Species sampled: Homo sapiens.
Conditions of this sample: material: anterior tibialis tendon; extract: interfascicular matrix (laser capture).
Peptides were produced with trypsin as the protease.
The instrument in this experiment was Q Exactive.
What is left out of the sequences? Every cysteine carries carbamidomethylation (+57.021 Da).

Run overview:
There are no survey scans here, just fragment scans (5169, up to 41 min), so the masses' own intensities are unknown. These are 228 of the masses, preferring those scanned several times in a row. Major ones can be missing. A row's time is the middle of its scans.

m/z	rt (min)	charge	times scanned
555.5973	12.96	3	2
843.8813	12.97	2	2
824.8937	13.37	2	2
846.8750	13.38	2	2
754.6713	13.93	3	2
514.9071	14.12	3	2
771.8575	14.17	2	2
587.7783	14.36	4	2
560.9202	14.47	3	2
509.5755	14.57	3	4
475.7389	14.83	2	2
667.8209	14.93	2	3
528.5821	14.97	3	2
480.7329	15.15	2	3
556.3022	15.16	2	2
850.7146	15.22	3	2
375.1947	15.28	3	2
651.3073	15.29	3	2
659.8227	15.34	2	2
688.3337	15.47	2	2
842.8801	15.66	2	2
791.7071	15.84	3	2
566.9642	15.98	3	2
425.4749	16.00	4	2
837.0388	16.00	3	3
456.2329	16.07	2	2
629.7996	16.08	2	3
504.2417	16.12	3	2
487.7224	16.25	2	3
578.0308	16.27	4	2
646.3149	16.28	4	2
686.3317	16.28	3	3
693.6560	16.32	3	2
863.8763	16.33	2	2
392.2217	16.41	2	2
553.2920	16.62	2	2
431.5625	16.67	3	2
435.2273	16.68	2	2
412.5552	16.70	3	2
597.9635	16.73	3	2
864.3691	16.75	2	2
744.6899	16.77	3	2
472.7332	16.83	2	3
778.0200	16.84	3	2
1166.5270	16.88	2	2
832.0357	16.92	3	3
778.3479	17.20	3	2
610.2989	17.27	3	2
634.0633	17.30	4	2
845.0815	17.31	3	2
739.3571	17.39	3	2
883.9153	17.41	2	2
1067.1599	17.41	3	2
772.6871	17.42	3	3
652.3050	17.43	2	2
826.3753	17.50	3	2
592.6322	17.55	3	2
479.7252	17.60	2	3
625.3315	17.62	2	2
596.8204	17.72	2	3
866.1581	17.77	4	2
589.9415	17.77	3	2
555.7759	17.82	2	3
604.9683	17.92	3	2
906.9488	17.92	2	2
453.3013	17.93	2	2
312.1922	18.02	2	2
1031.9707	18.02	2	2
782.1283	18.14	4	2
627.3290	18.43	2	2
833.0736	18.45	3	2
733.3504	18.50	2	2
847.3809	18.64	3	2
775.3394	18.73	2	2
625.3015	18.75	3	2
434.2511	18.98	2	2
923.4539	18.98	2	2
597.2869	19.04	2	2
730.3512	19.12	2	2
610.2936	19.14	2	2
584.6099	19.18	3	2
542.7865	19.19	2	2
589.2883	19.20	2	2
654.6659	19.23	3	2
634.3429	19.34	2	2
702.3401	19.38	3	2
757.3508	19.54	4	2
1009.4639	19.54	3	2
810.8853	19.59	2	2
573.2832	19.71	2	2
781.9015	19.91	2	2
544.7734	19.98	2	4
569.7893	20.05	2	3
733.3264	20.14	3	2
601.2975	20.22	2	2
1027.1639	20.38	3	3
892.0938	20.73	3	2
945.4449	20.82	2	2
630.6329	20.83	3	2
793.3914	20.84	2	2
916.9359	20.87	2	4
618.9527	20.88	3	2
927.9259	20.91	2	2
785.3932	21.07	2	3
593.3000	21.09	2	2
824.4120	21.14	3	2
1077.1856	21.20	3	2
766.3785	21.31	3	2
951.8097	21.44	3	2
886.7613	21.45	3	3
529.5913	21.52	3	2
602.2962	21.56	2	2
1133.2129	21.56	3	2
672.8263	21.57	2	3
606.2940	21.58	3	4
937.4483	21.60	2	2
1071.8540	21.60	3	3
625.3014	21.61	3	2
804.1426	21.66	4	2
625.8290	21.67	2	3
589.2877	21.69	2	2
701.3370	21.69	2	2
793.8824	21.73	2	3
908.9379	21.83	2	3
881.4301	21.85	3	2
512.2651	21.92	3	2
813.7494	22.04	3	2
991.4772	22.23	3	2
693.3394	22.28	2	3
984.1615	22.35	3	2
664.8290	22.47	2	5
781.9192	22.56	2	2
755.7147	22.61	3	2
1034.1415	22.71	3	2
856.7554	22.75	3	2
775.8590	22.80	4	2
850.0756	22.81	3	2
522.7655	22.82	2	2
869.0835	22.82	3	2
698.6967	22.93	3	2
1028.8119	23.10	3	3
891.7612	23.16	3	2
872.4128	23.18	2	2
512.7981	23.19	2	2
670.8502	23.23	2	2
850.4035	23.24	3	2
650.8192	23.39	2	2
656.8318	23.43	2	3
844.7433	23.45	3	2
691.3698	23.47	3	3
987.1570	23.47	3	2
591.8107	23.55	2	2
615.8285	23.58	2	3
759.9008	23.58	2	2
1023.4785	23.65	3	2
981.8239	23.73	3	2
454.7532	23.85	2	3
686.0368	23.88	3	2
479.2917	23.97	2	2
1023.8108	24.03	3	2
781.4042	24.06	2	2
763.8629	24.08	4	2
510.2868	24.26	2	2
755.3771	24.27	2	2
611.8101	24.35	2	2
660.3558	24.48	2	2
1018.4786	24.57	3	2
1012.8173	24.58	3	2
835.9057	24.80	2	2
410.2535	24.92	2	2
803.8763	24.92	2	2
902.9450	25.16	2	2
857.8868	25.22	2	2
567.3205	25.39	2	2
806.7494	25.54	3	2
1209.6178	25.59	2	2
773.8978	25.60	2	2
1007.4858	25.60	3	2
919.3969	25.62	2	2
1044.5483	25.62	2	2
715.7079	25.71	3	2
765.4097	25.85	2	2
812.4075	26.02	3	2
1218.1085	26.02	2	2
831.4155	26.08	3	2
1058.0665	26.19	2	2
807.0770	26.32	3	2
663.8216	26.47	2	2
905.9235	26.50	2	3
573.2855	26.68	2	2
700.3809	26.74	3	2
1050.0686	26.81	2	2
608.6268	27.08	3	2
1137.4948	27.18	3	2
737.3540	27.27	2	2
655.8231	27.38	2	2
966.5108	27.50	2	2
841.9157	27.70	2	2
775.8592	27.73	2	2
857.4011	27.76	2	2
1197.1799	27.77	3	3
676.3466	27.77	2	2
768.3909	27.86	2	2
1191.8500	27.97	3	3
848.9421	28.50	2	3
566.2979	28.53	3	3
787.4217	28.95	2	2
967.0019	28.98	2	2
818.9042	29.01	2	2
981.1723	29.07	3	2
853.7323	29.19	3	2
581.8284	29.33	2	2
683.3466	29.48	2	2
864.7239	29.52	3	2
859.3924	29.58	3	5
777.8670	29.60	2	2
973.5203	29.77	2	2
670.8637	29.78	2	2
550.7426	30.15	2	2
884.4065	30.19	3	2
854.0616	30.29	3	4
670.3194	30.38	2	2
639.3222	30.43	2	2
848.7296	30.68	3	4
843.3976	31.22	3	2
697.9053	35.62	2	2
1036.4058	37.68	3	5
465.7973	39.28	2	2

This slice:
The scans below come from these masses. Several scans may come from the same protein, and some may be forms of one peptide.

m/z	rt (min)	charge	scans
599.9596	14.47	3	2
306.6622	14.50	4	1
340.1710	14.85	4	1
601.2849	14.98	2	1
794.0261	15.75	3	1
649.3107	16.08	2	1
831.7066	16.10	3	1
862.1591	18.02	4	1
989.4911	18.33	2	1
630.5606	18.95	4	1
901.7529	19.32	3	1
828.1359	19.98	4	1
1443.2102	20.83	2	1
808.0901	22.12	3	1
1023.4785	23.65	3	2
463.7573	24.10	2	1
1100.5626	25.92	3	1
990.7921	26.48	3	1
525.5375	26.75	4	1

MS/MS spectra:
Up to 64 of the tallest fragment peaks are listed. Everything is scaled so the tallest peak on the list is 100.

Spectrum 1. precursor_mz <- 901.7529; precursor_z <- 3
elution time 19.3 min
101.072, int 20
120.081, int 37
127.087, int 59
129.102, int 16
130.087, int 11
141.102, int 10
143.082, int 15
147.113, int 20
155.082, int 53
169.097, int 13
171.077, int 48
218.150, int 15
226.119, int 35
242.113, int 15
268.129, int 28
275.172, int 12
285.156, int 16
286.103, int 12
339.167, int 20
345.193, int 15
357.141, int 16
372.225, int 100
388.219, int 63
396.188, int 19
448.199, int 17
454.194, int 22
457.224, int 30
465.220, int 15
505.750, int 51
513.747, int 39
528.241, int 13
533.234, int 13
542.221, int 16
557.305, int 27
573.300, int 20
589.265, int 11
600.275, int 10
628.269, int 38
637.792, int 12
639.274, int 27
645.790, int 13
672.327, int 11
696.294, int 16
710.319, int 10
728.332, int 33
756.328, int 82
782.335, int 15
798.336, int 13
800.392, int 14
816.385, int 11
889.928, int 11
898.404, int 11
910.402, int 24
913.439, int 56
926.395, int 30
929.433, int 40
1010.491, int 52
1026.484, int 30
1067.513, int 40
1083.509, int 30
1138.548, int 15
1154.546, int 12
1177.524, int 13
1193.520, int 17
Candidate peptides:
1) GAP[Oxidation]GDRGEP[Oxidation]GPP[Oxidation]GPAGFAGPP[Oxidation]GADGQPGAK (prob. 0.25)
2) GAP[Oxidation]GDRGEPGPP[Oxidation]GP[Oxidation]AGFAGPP[Oxidation]GADGQPGAK (prob. 0.15)
3) GAP[Oxidation]GDRGEP[Oxidation]GPPGP[Oxidation]AGFAGPP[Oxidation]GADGQPGAK (prob. 0.10)
4) something unlisted (prob. 0.50)
Too few site-determining ions to place the modification firmly.
Annotation under the best match: a2 101.072, imm(F) 120.081, int. GP-CO 127.087, y1-H2O 129.102, y1-NH3 130.087, int. PA-CO 141.102, int. P[Oxidation]G-CO 143.082, y1 147.113, int. GP 155.082, int. PA 169.097, int. P[Oxidation]G 171.077, y2 218.150, int. QP 226.119, b3 242.113, int. P[Oxidation]GP 268.129, y3 275.172, int. P[Oxidation]GD 286.103, int. P[Oxidation]GPA 339.167, int. AP[Oxidation]GD 357.141, y4 372.225, int. P[Oxidation]GPAG 396.188, int. PP[Oxidation]GAD 454.194, y10^2 457.224, y11^2 505.750, int. P[Oxidation]GADGQ 542.221, y6 557.305, int. P[Oxidation]GDRGE 628.269, b14^2 645.790, y7 672.327, a8 728.332, b8 756.328, y9 800.392, a10 898.404, y10 913.439, b10 926.395, y11 1010.491, y12 1067.513, y13 1138.548, b13 1193.520

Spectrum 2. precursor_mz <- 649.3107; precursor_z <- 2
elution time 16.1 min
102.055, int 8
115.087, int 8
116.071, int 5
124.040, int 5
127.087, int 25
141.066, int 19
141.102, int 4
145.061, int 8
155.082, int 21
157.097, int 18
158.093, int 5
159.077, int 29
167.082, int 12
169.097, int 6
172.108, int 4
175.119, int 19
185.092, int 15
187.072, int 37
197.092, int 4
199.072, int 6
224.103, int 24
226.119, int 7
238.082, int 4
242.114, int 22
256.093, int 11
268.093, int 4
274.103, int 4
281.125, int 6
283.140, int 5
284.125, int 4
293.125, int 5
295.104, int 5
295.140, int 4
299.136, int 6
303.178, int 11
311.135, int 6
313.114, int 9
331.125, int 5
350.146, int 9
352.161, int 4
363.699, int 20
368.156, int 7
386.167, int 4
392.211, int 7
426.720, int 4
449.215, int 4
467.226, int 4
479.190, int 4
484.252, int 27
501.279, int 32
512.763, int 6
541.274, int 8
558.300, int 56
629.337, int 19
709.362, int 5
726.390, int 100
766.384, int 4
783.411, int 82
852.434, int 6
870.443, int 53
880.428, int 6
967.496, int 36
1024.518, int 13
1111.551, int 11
Candidate peptides:
1) GESGPSGPAGPTGAR (prob. 0.99)
Annotation: imm(E) 102.055, int. GP-CO 127.087, int. PA-CO 141.102, int. SG 145.061, int. GP 155.082, int. PS-CO 157.097, y1-NH3 158.093, a2 159.077, int. PS-H2O 167.082, int. PA 169.097, y1 175.119, int. PS 185.092, b2 187.072, int. SGP-H2O 224.103, int. GPA 226.119, int. SGP 242.114, b3-H2O 256.093, b3 274.103, int. GPAG 283.140, int. GPSG 299.136, y3 303.178, b4-H2O 313.114, b4 331.125, y8^2 363.699, y9^2 392.211, y10-H2O^2 426.720, int. PSGPAG 467.226, y11^2 484.252, y5 501.279, y12^2 512.763, y6-NH3 541.274, y6 558.300, y7 629.337, y8-NH3 709.362, y8 726.390, y9-NH3 766.384, y9 783.411, y10-H2O 852.434, y10 870.443, y11 967.496, y12 1024.518, y13 1111.551

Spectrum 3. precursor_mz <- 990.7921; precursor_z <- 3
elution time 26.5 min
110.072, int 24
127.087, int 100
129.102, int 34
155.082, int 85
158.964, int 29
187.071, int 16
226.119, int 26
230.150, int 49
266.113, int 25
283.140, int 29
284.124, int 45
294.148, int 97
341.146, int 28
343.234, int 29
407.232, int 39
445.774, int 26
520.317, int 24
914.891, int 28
Candidate peptides:
1) GPEGPQGPP[Oxidation]GHQGPP[Oxidation]GPDECEILDIIM[Oxidation]K (prob. 0.25)
2) something unlisted (prob. 0.75)
Annotation: imm(H) 110.072, a2 127.087, y1-H2O 129.102, b2 155.082, int. EG 187.071, int. PQ 226.119, y2-CH4SO 230.150, b3-H2O 266.113, int. GPQ 283.140, b3 284.124, y2 294.148, b4 341.146, y3-CH4SO 343.234, y3 407.232, y4 520.317

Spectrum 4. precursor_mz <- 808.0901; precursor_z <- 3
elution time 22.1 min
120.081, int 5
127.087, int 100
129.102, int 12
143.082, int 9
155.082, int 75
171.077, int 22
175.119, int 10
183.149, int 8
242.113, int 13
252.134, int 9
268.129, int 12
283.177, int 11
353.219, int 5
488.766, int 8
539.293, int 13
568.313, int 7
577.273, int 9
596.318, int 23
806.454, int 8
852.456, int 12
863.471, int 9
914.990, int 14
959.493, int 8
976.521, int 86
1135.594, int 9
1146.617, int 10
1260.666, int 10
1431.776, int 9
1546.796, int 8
Candidate peptides:
1) GPPGSAGAPGKDGLNGLP[Oxidation]GPIGPP[Oxidation]GPR (prob. 0.35)
2) something unlisted (prob. 0.65)
Annotation: a2 127.087, int. P[Oxidation]G-CO 143.082, b2 155.082, int. P[Oxidation]G 171.077, y1 175.119, int. PGS 242.113, b3 252.134, int. P[Oxidation]GP 268.129, int. PGK 283.177, y10^2 488.766, y5 539.293, b8-H2O 577.273, y6 596.318, y8 806.454, y9 863.471, y10-NH3 959.493, y10 976.521, y12 1146.617, y13 1260.666

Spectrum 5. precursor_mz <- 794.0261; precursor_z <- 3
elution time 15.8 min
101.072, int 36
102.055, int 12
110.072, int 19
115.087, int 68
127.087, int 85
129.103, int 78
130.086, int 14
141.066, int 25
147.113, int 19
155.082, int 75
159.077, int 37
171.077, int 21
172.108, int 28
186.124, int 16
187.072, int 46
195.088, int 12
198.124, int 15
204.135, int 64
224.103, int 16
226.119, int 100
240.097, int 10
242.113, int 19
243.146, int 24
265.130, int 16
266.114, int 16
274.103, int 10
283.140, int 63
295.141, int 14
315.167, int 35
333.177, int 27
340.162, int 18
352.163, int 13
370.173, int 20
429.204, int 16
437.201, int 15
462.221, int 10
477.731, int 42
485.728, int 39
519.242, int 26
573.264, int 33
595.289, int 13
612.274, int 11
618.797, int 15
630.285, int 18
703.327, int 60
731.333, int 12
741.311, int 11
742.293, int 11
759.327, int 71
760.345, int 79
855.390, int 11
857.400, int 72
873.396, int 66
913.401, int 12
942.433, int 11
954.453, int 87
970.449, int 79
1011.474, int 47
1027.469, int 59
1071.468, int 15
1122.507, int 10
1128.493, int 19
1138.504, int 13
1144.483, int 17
Candidate peptides:
1) GESGNKGEPGSAGPQGPP[Oxidation]GPSGEEGK (prob. 0.70)
2) something unlisted (prob. 0.30)
Annotation: imm(Q) 101.072, imm(E) 102.055, int. PG-CO 127.087, y1-H2O 129.103, y1-NH3 130.086, y1 147.113, int. PG 155.082, a2 159.077, int. P[Oxidation]G 171.077, y2-H2O 186.124, b2 187.072, int. PQ-CO 198.124, y2 204.135, int. PGS-H2O 224.103, int. PQ 226.119, int. PGS 242.113, int. NK 243.146, b3 274.103, int. GPQ 283.140, y3-H2O 315.167, y3 333.177, int. GPQG 340.162, y7^2 352.163, int. PGSAG 370.173, y9^2 437.201, y4 462.221, y10^2 485.728, y5 519.242, b6 573.264, b7-H2O 612.274, b7 630.285, y7 703.327, a8 731.333, b8-H2O 741.311, b8 759.327, y8 760.345, y9-H2O 855.390, y9 873.396, b10 913.401, y10 970.449, y11 1027.469, b12 1071.468, b13 1128.493, y12-NH3 1138.504

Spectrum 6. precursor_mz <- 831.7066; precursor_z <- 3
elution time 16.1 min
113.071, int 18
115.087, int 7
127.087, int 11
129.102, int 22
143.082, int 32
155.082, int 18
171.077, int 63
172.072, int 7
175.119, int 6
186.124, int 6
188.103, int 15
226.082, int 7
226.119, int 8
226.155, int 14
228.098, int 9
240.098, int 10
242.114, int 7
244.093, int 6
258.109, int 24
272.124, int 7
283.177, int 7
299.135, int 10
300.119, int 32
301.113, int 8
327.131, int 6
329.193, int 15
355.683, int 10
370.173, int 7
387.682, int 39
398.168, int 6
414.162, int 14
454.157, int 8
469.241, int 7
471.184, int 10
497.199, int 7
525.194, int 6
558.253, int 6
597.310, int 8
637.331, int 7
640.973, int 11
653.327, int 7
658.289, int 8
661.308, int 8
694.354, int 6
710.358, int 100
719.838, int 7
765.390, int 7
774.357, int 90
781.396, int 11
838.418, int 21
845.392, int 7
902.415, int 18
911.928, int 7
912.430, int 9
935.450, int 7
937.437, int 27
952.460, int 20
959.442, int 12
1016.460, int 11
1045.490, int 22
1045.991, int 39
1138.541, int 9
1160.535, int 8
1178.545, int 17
Candidate peptides:
1) GDAGPAGPKGEPGSP[Oxidation]GENGAP[Oxidation]GQM[Oxidation]GPR (prob. 0.35)
2) something unlisted (prob. 0.65)
Annotation: y1 175.119, b3-H2O 226.082, int. AGP 226.119, int. GSP[Oxidation]-H2O 240.098, int. PGS 242.114, b3 244.093, int. GSP[Oxidation] 258.109, int. GPK 283.177, int. P[Oxidation]GQ 299.135, int. P[Oxidation]GE 300.119, b4 301.113, y3 329.193, y7-CH4SO^2 355.683, a5 370.173, y7^2 387.682, b5 398.168, int. P[Oxidation]GEN 414.162, int. P[Oxidation]GENG 471.184, y6-CH4SO 597.310, y13^2 658.289, y6 661.308, y7-CH4SO 710.358, y7 774.357, y8-CH4SO 781.396, y9-CH4SO 838.418, y8 845.392, y9 902.415, b11 937.437, y10-CH4SO 952.460, y10 1016.460, b14-H2O 1160.535, b14 1178.545

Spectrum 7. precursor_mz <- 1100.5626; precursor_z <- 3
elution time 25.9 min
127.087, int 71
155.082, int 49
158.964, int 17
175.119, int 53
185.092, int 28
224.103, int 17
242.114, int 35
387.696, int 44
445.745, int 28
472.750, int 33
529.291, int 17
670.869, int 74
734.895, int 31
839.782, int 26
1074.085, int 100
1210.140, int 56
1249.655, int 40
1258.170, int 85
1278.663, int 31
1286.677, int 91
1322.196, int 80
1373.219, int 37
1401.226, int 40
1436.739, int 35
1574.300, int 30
Candidate peptides:
1) GPSGEAGTAGPP[Oxidation]GTP[Oxidation]GPQGLLGAP[Oxidation]GILGLP[Oxidation]GSRGER (prob. 0.35)
2) something unlisted (prob. 0.65)
Annotation: a2 127.087, b2 155.082, y1 175.119, int. PS 185.092, b3-H2O 224.103, b3 242.114, y7^2 387.696, y9^2 472.750, y10^2 529.291, y13^2 670.869, y15^2 734.895, y22^2 1074.085, y26-NH3^2 1249.655, y26^2 1258.170, y27^2 1286.677, y28^2 1322.196, y30^2 1401.226, y31^2 1436.739

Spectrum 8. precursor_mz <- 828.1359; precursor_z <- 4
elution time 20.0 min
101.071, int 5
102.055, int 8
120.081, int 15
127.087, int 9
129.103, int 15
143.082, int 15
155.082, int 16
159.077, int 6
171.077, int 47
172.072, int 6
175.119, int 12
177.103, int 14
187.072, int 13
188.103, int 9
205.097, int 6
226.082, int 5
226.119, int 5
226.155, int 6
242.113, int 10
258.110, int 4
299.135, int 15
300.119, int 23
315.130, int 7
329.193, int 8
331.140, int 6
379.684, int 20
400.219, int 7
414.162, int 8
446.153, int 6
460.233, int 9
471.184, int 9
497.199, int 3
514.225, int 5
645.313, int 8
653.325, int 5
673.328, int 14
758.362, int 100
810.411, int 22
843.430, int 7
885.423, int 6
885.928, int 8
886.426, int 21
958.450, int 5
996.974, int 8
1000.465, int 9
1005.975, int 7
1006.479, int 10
Candidate peptides:
1) GFSGLDGAKGDAGPAGPKGEPGSP[Oxidation]GENGAP[Oxidation]GQMGPR (prob. 0.15)
2) GFSGIDGAKGDAGPAGPKGEPGSP[Oxidation]GENGAP[Oxidation]GQMGPR (prob. 0.15)
3) GFSGLDGAKGDAGPAGPKGEP[Oxidation]GSPGENGAP[Oxidation]GQMGPR (prob. 0.05)
4) something unlisted (prob. 0.65)
Annotation under the best match: imm(Q) 101.071, imm(E) 102.055, imm(F) 120.081, int. GP-CO 127.087, int. P[Oxidation]G-CO 143.082, int. GP 155.082, int. DA-CO 159.077, int. P[Oxidation]G 171.077, int. NG 172.072, y1 175.119, a2 177.103, int. DA 187.072, b2 205.097, int. AGP 226.119, int. PK 226.155, int. PGS 242.113, int. GSP[Oxidation] 258.110, int. P[Oxidation]GQ 299.135, int. P[Oxidation]GE 300.119, int. GSP[Oxidation]G 315.130, y3 329.193, b4-H2O 331.140, y7^2 379.684, int. P[Oxidation]GEN 414.162, y4 460.233, int. P[Oxidation]GENG 471.184, y6 645.313, y7 758.362, b20^2 885.423, b20^2 isotope 885.928, y9 886.426, b23-H2O^2 996.974, y10 1000.465, b23^2 1005.975, b23^2 isotope 1006.479

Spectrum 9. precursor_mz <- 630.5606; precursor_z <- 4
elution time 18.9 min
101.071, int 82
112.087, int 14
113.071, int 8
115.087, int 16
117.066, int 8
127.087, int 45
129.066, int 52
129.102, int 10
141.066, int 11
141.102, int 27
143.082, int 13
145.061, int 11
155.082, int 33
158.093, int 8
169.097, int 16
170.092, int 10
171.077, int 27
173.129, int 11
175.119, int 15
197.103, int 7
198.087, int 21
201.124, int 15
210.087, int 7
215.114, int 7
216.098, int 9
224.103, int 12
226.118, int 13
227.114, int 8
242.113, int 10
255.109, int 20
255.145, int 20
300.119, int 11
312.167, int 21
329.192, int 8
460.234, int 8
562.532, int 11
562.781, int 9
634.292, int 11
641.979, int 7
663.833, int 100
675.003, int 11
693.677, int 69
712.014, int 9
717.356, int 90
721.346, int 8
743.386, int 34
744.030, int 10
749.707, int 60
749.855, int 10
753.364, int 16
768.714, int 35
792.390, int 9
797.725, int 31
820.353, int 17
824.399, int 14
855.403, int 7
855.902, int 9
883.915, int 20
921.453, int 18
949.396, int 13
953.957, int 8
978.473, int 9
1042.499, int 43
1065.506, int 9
Candidate peptides:
1) GASGPAGVRGPNGDAGRP[Oxidation]GEP[Oxidation]GLMGPR (prob. 0.70)
2) something unlisted (prob. 0.30)
Annotation: a2 101.071, imm(R-NH3) 112.087, int. SG-CO 117.066, int. GP-CO 127.087, b2 129.066, int. PA-CO 141.102, int. P[Oxidation]G-CO 143.082, int. SG 145.061, int. GP 155.082, y1-NH3 158.093, int. PA 169.097, int. P[Oxidation]G 171.077, y1 175.119, b3-H2O 198.087, b3 216.098, int. SGP-H2O 224.103, int. GPA 226.118, int. SGP 242.113, b4-H2O 255.109, y2-NH3 255.145, int. P[Oxidation]GE 300.119, y3-NH3 312.167, y3 329.192, y4 460.234, y13^2 663.833, y21^3 693.677, y22^3 717.356, y14^2 721.346, y7 743.386, y23^3 749.707, y15^2 749.855, y24^3 768.714, y25^3 797.725, b19^2 824.399, y17^2 855.403, y17^2 isotope 855.902, y18^2 883.915, y10 1042.499

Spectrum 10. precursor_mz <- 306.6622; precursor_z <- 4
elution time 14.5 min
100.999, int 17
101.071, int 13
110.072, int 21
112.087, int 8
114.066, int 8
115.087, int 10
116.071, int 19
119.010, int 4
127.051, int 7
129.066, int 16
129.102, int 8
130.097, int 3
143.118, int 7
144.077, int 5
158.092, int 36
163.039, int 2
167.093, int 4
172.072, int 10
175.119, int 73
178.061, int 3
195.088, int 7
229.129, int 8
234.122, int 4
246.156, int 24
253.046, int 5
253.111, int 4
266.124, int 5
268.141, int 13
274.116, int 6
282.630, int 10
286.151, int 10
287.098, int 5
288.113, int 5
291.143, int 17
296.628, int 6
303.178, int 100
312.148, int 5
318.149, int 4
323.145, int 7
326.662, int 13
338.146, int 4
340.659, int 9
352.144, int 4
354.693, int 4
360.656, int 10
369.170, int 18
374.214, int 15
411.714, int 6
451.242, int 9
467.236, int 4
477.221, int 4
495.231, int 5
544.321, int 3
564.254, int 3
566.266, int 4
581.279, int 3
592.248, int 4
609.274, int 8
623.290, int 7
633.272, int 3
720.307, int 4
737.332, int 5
Candidate peptides:
1) NGDKGHAGLAGAR (prob. 0.99)
Annotation: int. AG-CO 101.071, imm(H) 110.072, imm(R-NH3) 112.087, int. AG 129.066, a2 144.077, y1-NH3 158.092, int. GH-CO 167.093, b2 172.072, y1 175.119, int. GH 195.088, y2-NH3 229.129, y2 246.156, int. GHA 266.124, y3-NH3 286.151, b3 287.098, b6-NH3^2 296.628, y3 303.178, int. GHAG 323.145, b7^2 340.659, b8-NH3^2 360.656, b8^2 369.170, y4 374.214, y6 544.321, a6 581.279, b6-NH3 592.248, b6 609.274, b8-NH3 720.307, b8 737.332

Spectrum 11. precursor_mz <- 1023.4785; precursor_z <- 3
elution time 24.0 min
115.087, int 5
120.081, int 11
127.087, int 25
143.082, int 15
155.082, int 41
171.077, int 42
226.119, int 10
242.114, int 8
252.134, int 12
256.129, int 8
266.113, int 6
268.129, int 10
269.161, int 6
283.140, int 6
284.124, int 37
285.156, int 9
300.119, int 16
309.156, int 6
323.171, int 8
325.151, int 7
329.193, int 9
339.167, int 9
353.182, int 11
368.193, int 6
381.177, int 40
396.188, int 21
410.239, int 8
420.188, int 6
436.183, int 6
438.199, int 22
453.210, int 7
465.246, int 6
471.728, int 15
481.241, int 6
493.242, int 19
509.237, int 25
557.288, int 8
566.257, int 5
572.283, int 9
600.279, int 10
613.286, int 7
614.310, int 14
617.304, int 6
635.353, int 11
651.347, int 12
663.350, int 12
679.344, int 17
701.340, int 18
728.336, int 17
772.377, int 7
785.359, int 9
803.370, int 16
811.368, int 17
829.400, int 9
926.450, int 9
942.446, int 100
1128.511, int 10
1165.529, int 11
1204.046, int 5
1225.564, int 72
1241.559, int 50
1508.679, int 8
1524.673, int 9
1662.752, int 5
Candidate peptides:
1) GLP[Oxidation]GPP[Oxidation]GAP[Oxidation]GPQGFQGPPGEPGEP[Oxidation]GASGPMGPR (prob. 0.25)
2) something unlisted (prob. 0.75)
Annotation: imm(F) 120.081, int. P[Oxidation]GA 242.114, int. GPP 252.134, int. PGE-H2O 266.113, int. P[Oxidation]GP 268.129, int. GPQ 283.140, int. PGE 284.124, int. GEP[Oxidation] 300.119, int. GPPG 309.156, b4-H2O 323.171, int. GPP[Oxidation]G 325.151, y3 329.193, int. PP[Oxidation]GA 339.167, int. P[Oxidation]GPP[Oxidation] 381.177, int. P[Oxidation]GPQ 396.188, int. P[Oxidation]GPP[Oxidation]G 438.199, int. P[Oxidation]GPQG 453.210, y10^2 471.728, int. P[Oxidation]GPP[Oxidation]GA 509.237, y5 557.288, int. P[Oxidation]GPQGF 600.279, y13^2 613.286, y6 614.310, a8 651.347, b8 679.344, y7 701.340, y8 772.377, y17^2 803.370, y9 829.400, y10 942.446, y12 1128.511, y13 1225.564, y16 1508.679, y18 1662.752

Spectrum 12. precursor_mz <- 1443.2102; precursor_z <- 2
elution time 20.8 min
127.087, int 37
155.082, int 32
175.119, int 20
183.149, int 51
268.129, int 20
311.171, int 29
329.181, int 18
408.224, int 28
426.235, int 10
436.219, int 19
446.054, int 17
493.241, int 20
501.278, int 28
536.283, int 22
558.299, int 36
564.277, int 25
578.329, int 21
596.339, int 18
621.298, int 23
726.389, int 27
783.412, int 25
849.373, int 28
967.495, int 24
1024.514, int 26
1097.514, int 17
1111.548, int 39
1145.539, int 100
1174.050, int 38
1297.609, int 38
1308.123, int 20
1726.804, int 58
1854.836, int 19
Candidate peptides:
1) GLTGPIGP[Oxidation]P[Oxidation]GPAGAP[Oxidation]GDKGESGPSGPAGPTGAR (prob. 0.20)
2) GLTGPIGPP[Oxidation]GP[Oxidation]AGAP[Oxidation]GDKGESGPSGPAGPTGAR (prob. 0.20)
3) something unlisted (prob. 0.60)
Too few site-determining ions to place the modification firmly.
Annotation under the best match: int. GP-CO 127.087, int. GP 155.082, y1 175.119, int. P[Oxidation]GP 268.129, b4-H2O 311.171, b4 329.181, b5-H2O 408.224, b5 426.235, y5 501.278, y6 558.299, b7-H2O 578.329, b7 596.339, y8 726.389, y9 783.412, y11 967.495, y12 1024.514, y13 1111.548, y26^2 1145.539, y27^2 1174.050, y15 1297.609

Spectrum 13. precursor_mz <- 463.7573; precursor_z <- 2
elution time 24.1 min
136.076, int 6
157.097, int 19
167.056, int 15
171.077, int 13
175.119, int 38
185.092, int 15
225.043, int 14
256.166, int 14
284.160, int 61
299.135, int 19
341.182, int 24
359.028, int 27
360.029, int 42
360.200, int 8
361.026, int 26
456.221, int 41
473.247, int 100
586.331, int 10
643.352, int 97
Candidate peptides: no confident match

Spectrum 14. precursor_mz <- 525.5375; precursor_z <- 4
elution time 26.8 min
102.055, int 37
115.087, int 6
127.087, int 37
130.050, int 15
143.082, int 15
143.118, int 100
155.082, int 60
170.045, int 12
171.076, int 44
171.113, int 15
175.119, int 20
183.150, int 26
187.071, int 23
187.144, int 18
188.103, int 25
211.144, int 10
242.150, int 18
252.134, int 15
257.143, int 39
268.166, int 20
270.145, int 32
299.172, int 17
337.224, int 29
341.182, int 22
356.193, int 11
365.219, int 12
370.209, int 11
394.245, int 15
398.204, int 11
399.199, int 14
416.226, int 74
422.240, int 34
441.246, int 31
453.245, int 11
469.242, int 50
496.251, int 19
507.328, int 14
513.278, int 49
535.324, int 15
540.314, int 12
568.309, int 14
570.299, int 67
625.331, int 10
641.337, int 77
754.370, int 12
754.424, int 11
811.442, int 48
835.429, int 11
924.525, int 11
Candidate peptides:
1) GLP[Oxidation]GVAGAVGEPGPLGIAGPP[Oxidation]GAR (prob. 0.35)
2) something unlisted (prob. 0.65)
Annotation: imm(E) 102.055, int. PG-CO 127.087, int. P[Oxidation]G-CO 143.082, a2 143.118, int. PG 155.082, int. P[Oxidation]G 171.076, b2 171.113, y1 175.119, int. PL-CO 183.150, int. GE 187.071, int. PL 211.144, int. GIA 242.150, int. PGP 252.134, y5^2 257.143, int. GPL 268.166, int. P[Oxidation]GV 270.145, int. VAGA 299.172, b4 341.182, int. PGPL 365.219, int. P[Oxidation]GVAG 398.204, y4-NH3 399.199, y4 416.226, b5-H2O 422.240, int. P[Oxidation]GVAGA 469.242, y5-NH3 496.251, y5 513.278, int. PGPLGI 535.324, a7 540.314, b7 568.309, y6 570.299, y7 641.337, y8 754.424, y9 811.442, y10 924.525

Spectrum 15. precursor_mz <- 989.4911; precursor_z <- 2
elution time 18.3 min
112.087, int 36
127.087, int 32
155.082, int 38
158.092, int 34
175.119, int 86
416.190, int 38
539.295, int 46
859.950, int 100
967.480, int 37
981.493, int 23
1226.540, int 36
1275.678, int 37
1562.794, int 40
Candidate peptides:
1) SGDRGETGP[Oxidation]AGPAGPVGPVGAR (prob. 0.15)
2) SGDRGETGPAGP[Oxidation]AGPVGPVGAR (prob. 0.15)
3) something unlisted (prob. 0.70)
Too few site-determining ions to place the modification firmly.
Annotation under the best match: imm(R-NH3) 112.087, int. GP-CO 127.087, int. GP 155.082, y1-NH3 158.092, y1 175.119, b4 416.190, y6-NH3 539.295, y19^2 859.950, b14 1226.540, y15 1275.678, y18 1562.794

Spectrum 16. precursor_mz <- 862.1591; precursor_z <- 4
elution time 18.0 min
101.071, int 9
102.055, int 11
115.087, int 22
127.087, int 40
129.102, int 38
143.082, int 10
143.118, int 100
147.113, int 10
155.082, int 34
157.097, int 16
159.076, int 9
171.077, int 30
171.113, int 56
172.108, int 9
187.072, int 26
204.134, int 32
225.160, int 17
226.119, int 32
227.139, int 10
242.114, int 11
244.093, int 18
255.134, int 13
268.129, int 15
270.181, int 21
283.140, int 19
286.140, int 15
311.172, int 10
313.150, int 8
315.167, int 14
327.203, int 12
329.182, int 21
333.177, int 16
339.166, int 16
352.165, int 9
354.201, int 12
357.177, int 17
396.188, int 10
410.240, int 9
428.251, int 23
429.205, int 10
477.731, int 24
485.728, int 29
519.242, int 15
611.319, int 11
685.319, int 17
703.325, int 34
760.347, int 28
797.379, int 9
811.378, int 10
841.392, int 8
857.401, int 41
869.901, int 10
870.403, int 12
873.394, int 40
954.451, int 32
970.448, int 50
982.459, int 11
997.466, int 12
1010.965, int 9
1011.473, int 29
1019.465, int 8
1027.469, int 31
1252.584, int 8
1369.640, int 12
Candidate peptides:
1) GLVGEP[Oxidation]GPAGSKGESGNKGEPGSAGPQGPP[Oxidation]GPSGEEGK (prob. 0.20)
2) GLVGEP[Oxidation]GPAGSKGESGNKGEPGSAGPQGP[Oxidation]PGPSGEEGK (prob. 0.05)
3) GLVGEP[Oxidation]GPAGSKGESGNKGEP[Oxidation]GSAGPQGPPGPSGEEGK (prob. 0.05)
4) something unlisted (prob. 0.70)
Too few site-determining ions to place the modification firmly.
Annotation under the best match: imm(Q) 101.071, imm(E) 102.055, int. GP-CO 127.087, y1-H2O 129.102, int. P[Oxidation]G-CO 143.082, a2 143.118, y1 147.113, int. GP 155.082, int. VG 157.097, int. SA 159.076, int. P[Oxidation]G 171.077, b2 171.113, int. GE 187.072, y2 204.134, int. PQ 226.119, int. PGS 242.114, int. P[Oxidation]GP 268.129, b3 270.181, int. GPQ 283.140, int. VGE 286.140, int. PAGS 313.150, y3-H2O 315.167, b4 327.203, y3 333.177, int. P[Oxidation]GPA 339.166, y7^2 352.165, int. QGPP[Oxidation] 396.188, y10^2 485.728, y5 519.242, y7-H2O 685.319, y7 703.325, y8 760.347, y18^2 811.378, y9 873.394, y10 970.448, y33^3 997.466, y11 1027.469, y13 1252.584

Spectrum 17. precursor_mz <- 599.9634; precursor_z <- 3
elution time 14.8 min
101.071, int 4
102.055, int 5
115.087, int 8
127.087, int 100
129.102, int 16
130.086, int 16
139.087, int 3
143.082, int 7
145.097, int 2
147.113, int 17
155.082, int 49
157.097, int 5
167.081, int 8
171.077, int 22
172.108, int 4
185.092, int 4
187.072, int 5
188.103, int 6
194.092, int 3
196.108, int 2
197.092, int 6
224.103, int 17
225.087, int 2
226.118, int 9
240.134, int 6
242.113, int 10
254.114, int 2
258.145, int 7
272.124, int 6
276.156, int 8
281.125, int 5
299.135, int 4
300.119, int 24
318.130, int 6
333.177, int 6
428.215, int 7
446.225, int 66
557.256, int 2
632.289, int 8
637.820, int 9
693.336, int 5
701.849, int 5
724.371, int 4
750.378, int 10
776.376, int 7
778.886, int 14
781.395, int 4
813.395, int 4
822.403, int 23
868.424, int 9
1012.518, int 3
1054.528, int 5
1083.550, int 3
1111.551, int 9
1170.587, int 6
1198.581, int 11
Candidate peptides: unassigned

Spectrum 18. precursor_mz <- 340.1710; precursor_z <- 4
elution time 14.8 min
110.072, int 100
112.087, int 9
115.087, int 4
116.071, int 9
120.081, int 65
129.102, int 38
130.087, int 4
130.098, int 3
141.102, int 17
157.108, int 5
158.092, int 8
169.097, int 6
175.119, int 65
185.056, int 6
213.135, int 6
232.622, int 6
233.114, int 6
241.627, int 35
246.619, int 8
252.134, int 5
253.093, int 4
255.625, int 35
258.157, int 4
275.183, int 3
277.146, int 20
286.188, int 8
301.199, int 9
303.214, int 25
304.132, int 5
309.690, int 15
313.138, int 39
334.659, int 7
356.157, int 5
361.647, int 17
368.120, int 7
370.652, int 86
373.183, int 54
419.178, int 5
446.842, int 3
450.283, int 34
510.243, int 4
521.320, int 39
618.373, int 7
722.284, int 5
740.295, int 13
Candidate peptides:
1) RTDHDDPAFKR (prob. 0.99)
Annotation: imm(H) 110.072, imm(R-NH3) 112.087, imm(F) 120.081, int. PA-CO 141.102, y1-H2O 157.108, y1-NH3 158.092, int. PA 169.097, y1 175.119, b4-H2O^2 246.619, int. DH 253.093, b4^2 255.625, b2 258.157, y2-NH3 286.188, y2 303.214, b5-H2O^2 304.132, y5^2 309.690, b5^2 313.138, b3-NH3 356.157, b6-H2O^2 361.647, int. DHD 368.120, b6^2 370.652, b3 373.183, b7^2 419.178, y3 450.283, b4 510.243, y4 521.320, y5 618.373, b6-H2O 722.284, b6 740.295

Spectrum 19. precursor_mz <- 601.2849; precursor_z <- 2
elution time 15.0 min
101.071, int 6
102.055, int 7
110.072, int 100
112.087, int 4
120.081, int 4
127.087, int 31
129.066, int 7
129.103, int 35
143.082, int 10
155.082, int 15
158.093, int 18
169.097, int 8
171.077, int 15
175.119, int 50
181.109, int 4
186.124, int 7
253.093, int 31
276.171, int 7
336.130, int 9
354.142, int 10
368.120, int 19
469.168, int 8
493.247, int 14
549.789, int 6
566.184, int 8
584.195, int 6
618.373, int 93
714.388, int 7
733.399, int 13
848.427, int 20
Compared with scan 18, the neutral mass is about 156.10 Da lighter. Shared peaks include scan 18's y1 and y5. Shifted by that mass: that scan's b4 to 354.142 (b3 here), b6 to 584.195 (b5 here).
Candidate peptides:
1) TDHDDPAFKR (prob. 0.99)
Annotation: imm(H) 110.072, imm(R-NH3) 112.087, imm(F) 120.081, y1-NH3 158.093, int. PA 169.097, y1 175.119, int. DH 253.093, int. FK 276.171, b3-H2O 336.130, b3 354.142, int. DHD 368.120, b4 469.168, y8^2 493.247, b5-H2O 566.184, b5 584.195, y5 618.373, y6 733.399, y7 848.427

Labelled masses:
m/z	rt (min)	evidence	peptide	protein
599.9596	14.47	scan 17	unknown	-
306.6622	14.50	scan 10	NGDKGHAGLAGAR	COL1A2
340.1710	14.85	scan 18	RTDHDDPAFKR	CILP2
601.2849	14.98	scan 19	TDHDDPAFKR	CILP2
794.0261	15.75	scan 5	GESGNKGEPGSAGPQGPP[Oxidation]GPSGEEGK (uncertain)	COL1A2, if the peptide is right
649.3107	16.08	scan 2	GESGPSGPAGPTGAR	COL1A1
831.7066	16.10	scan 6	GDAGPAGPKGEPGSP[Oxidation]GENGAP[Oxidation]GQM[Oxidation]GPR (only a guess)	COL1A1, if the peptide is right
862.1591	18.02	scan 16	GLVGEP[Oxidation]GPAGSKGESGNKGEPGSAGPQGPP[Oxidation]GPSGEEGK (only a guess)	COL1A2, if the peptide is right
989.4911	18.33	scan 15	SGDRGETGP[Oxidation]AGPAGPVGPVGAR (only a guess)	COL1A1, if the peptide is right
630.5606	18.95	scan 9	GASGPAGVRGPNGDAGRP[Oxidation]GEP[Oxidation]GLMGPR (uncertain)	COL1A2, if the peptide is right
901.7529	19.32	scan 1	GAP[Oxidation]GDRGEP[Oxidation]GPP[Oxidation]GPAGFAGPP[Oxidation]GADGQPGAK (only a guess)	COL1A1, if the peptide is right
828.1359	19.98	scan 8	GFSGLDGAKGDAGPAGPKGEPGSP[Oxidation]GENGAP[Oxidation]GQMGPR (only a guess)	COL1A1, if the peptide is right
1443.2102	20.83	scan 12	GLTGPIGP[Oxidation]P[Oxidation]GPAGAP[Oxidation]GDKGESGPSGPAGPTGAR (only a guess)	COL1A1, if the peptide is right
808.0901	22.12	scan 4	GPPGSAGAPGKDGLNGLP[Oxidation]GPIGPP[Oxidation]GPR (only a guess)	COL1A1, if the peptide is right
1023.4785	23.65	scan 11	GLP[Oxidation]GPP[Oxidation]GAP[Oxidation]GPQGFQGPPGEPGEP[Oxidation]GASGPMGPR (only a guess)	COL1A1, if the peptide is right
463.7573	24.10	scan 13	unknown	-
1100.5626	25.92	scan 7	GPSGEAGTAGPP[Oxidation]GTP[Oxidation]GPQGLLGAP[Oxidation]GILGLP[Oxidation]GSRGER (only a guess)	COL1A2, if the peptide is right
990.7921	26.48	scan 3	GPEGPQGPP[Oxidation]GHQGPP[Oxidation]GPDECEILDIIM[Oxidation]K (only a guess)	COL6A1, if the peptide is right
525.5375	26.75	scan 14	GLP[Oxidation]GVAGAVGEPGPLGIAGPP[Oxidation]GAR (only a guess)	COL1A2, if the peptide is right

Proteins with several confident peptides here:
- Scans 18 and 19: 2 peptides of Cartilage intermediate layer protein 2 (CILP2, Q8IUL8). These scans cover residues 846-856 of its 1156 residues.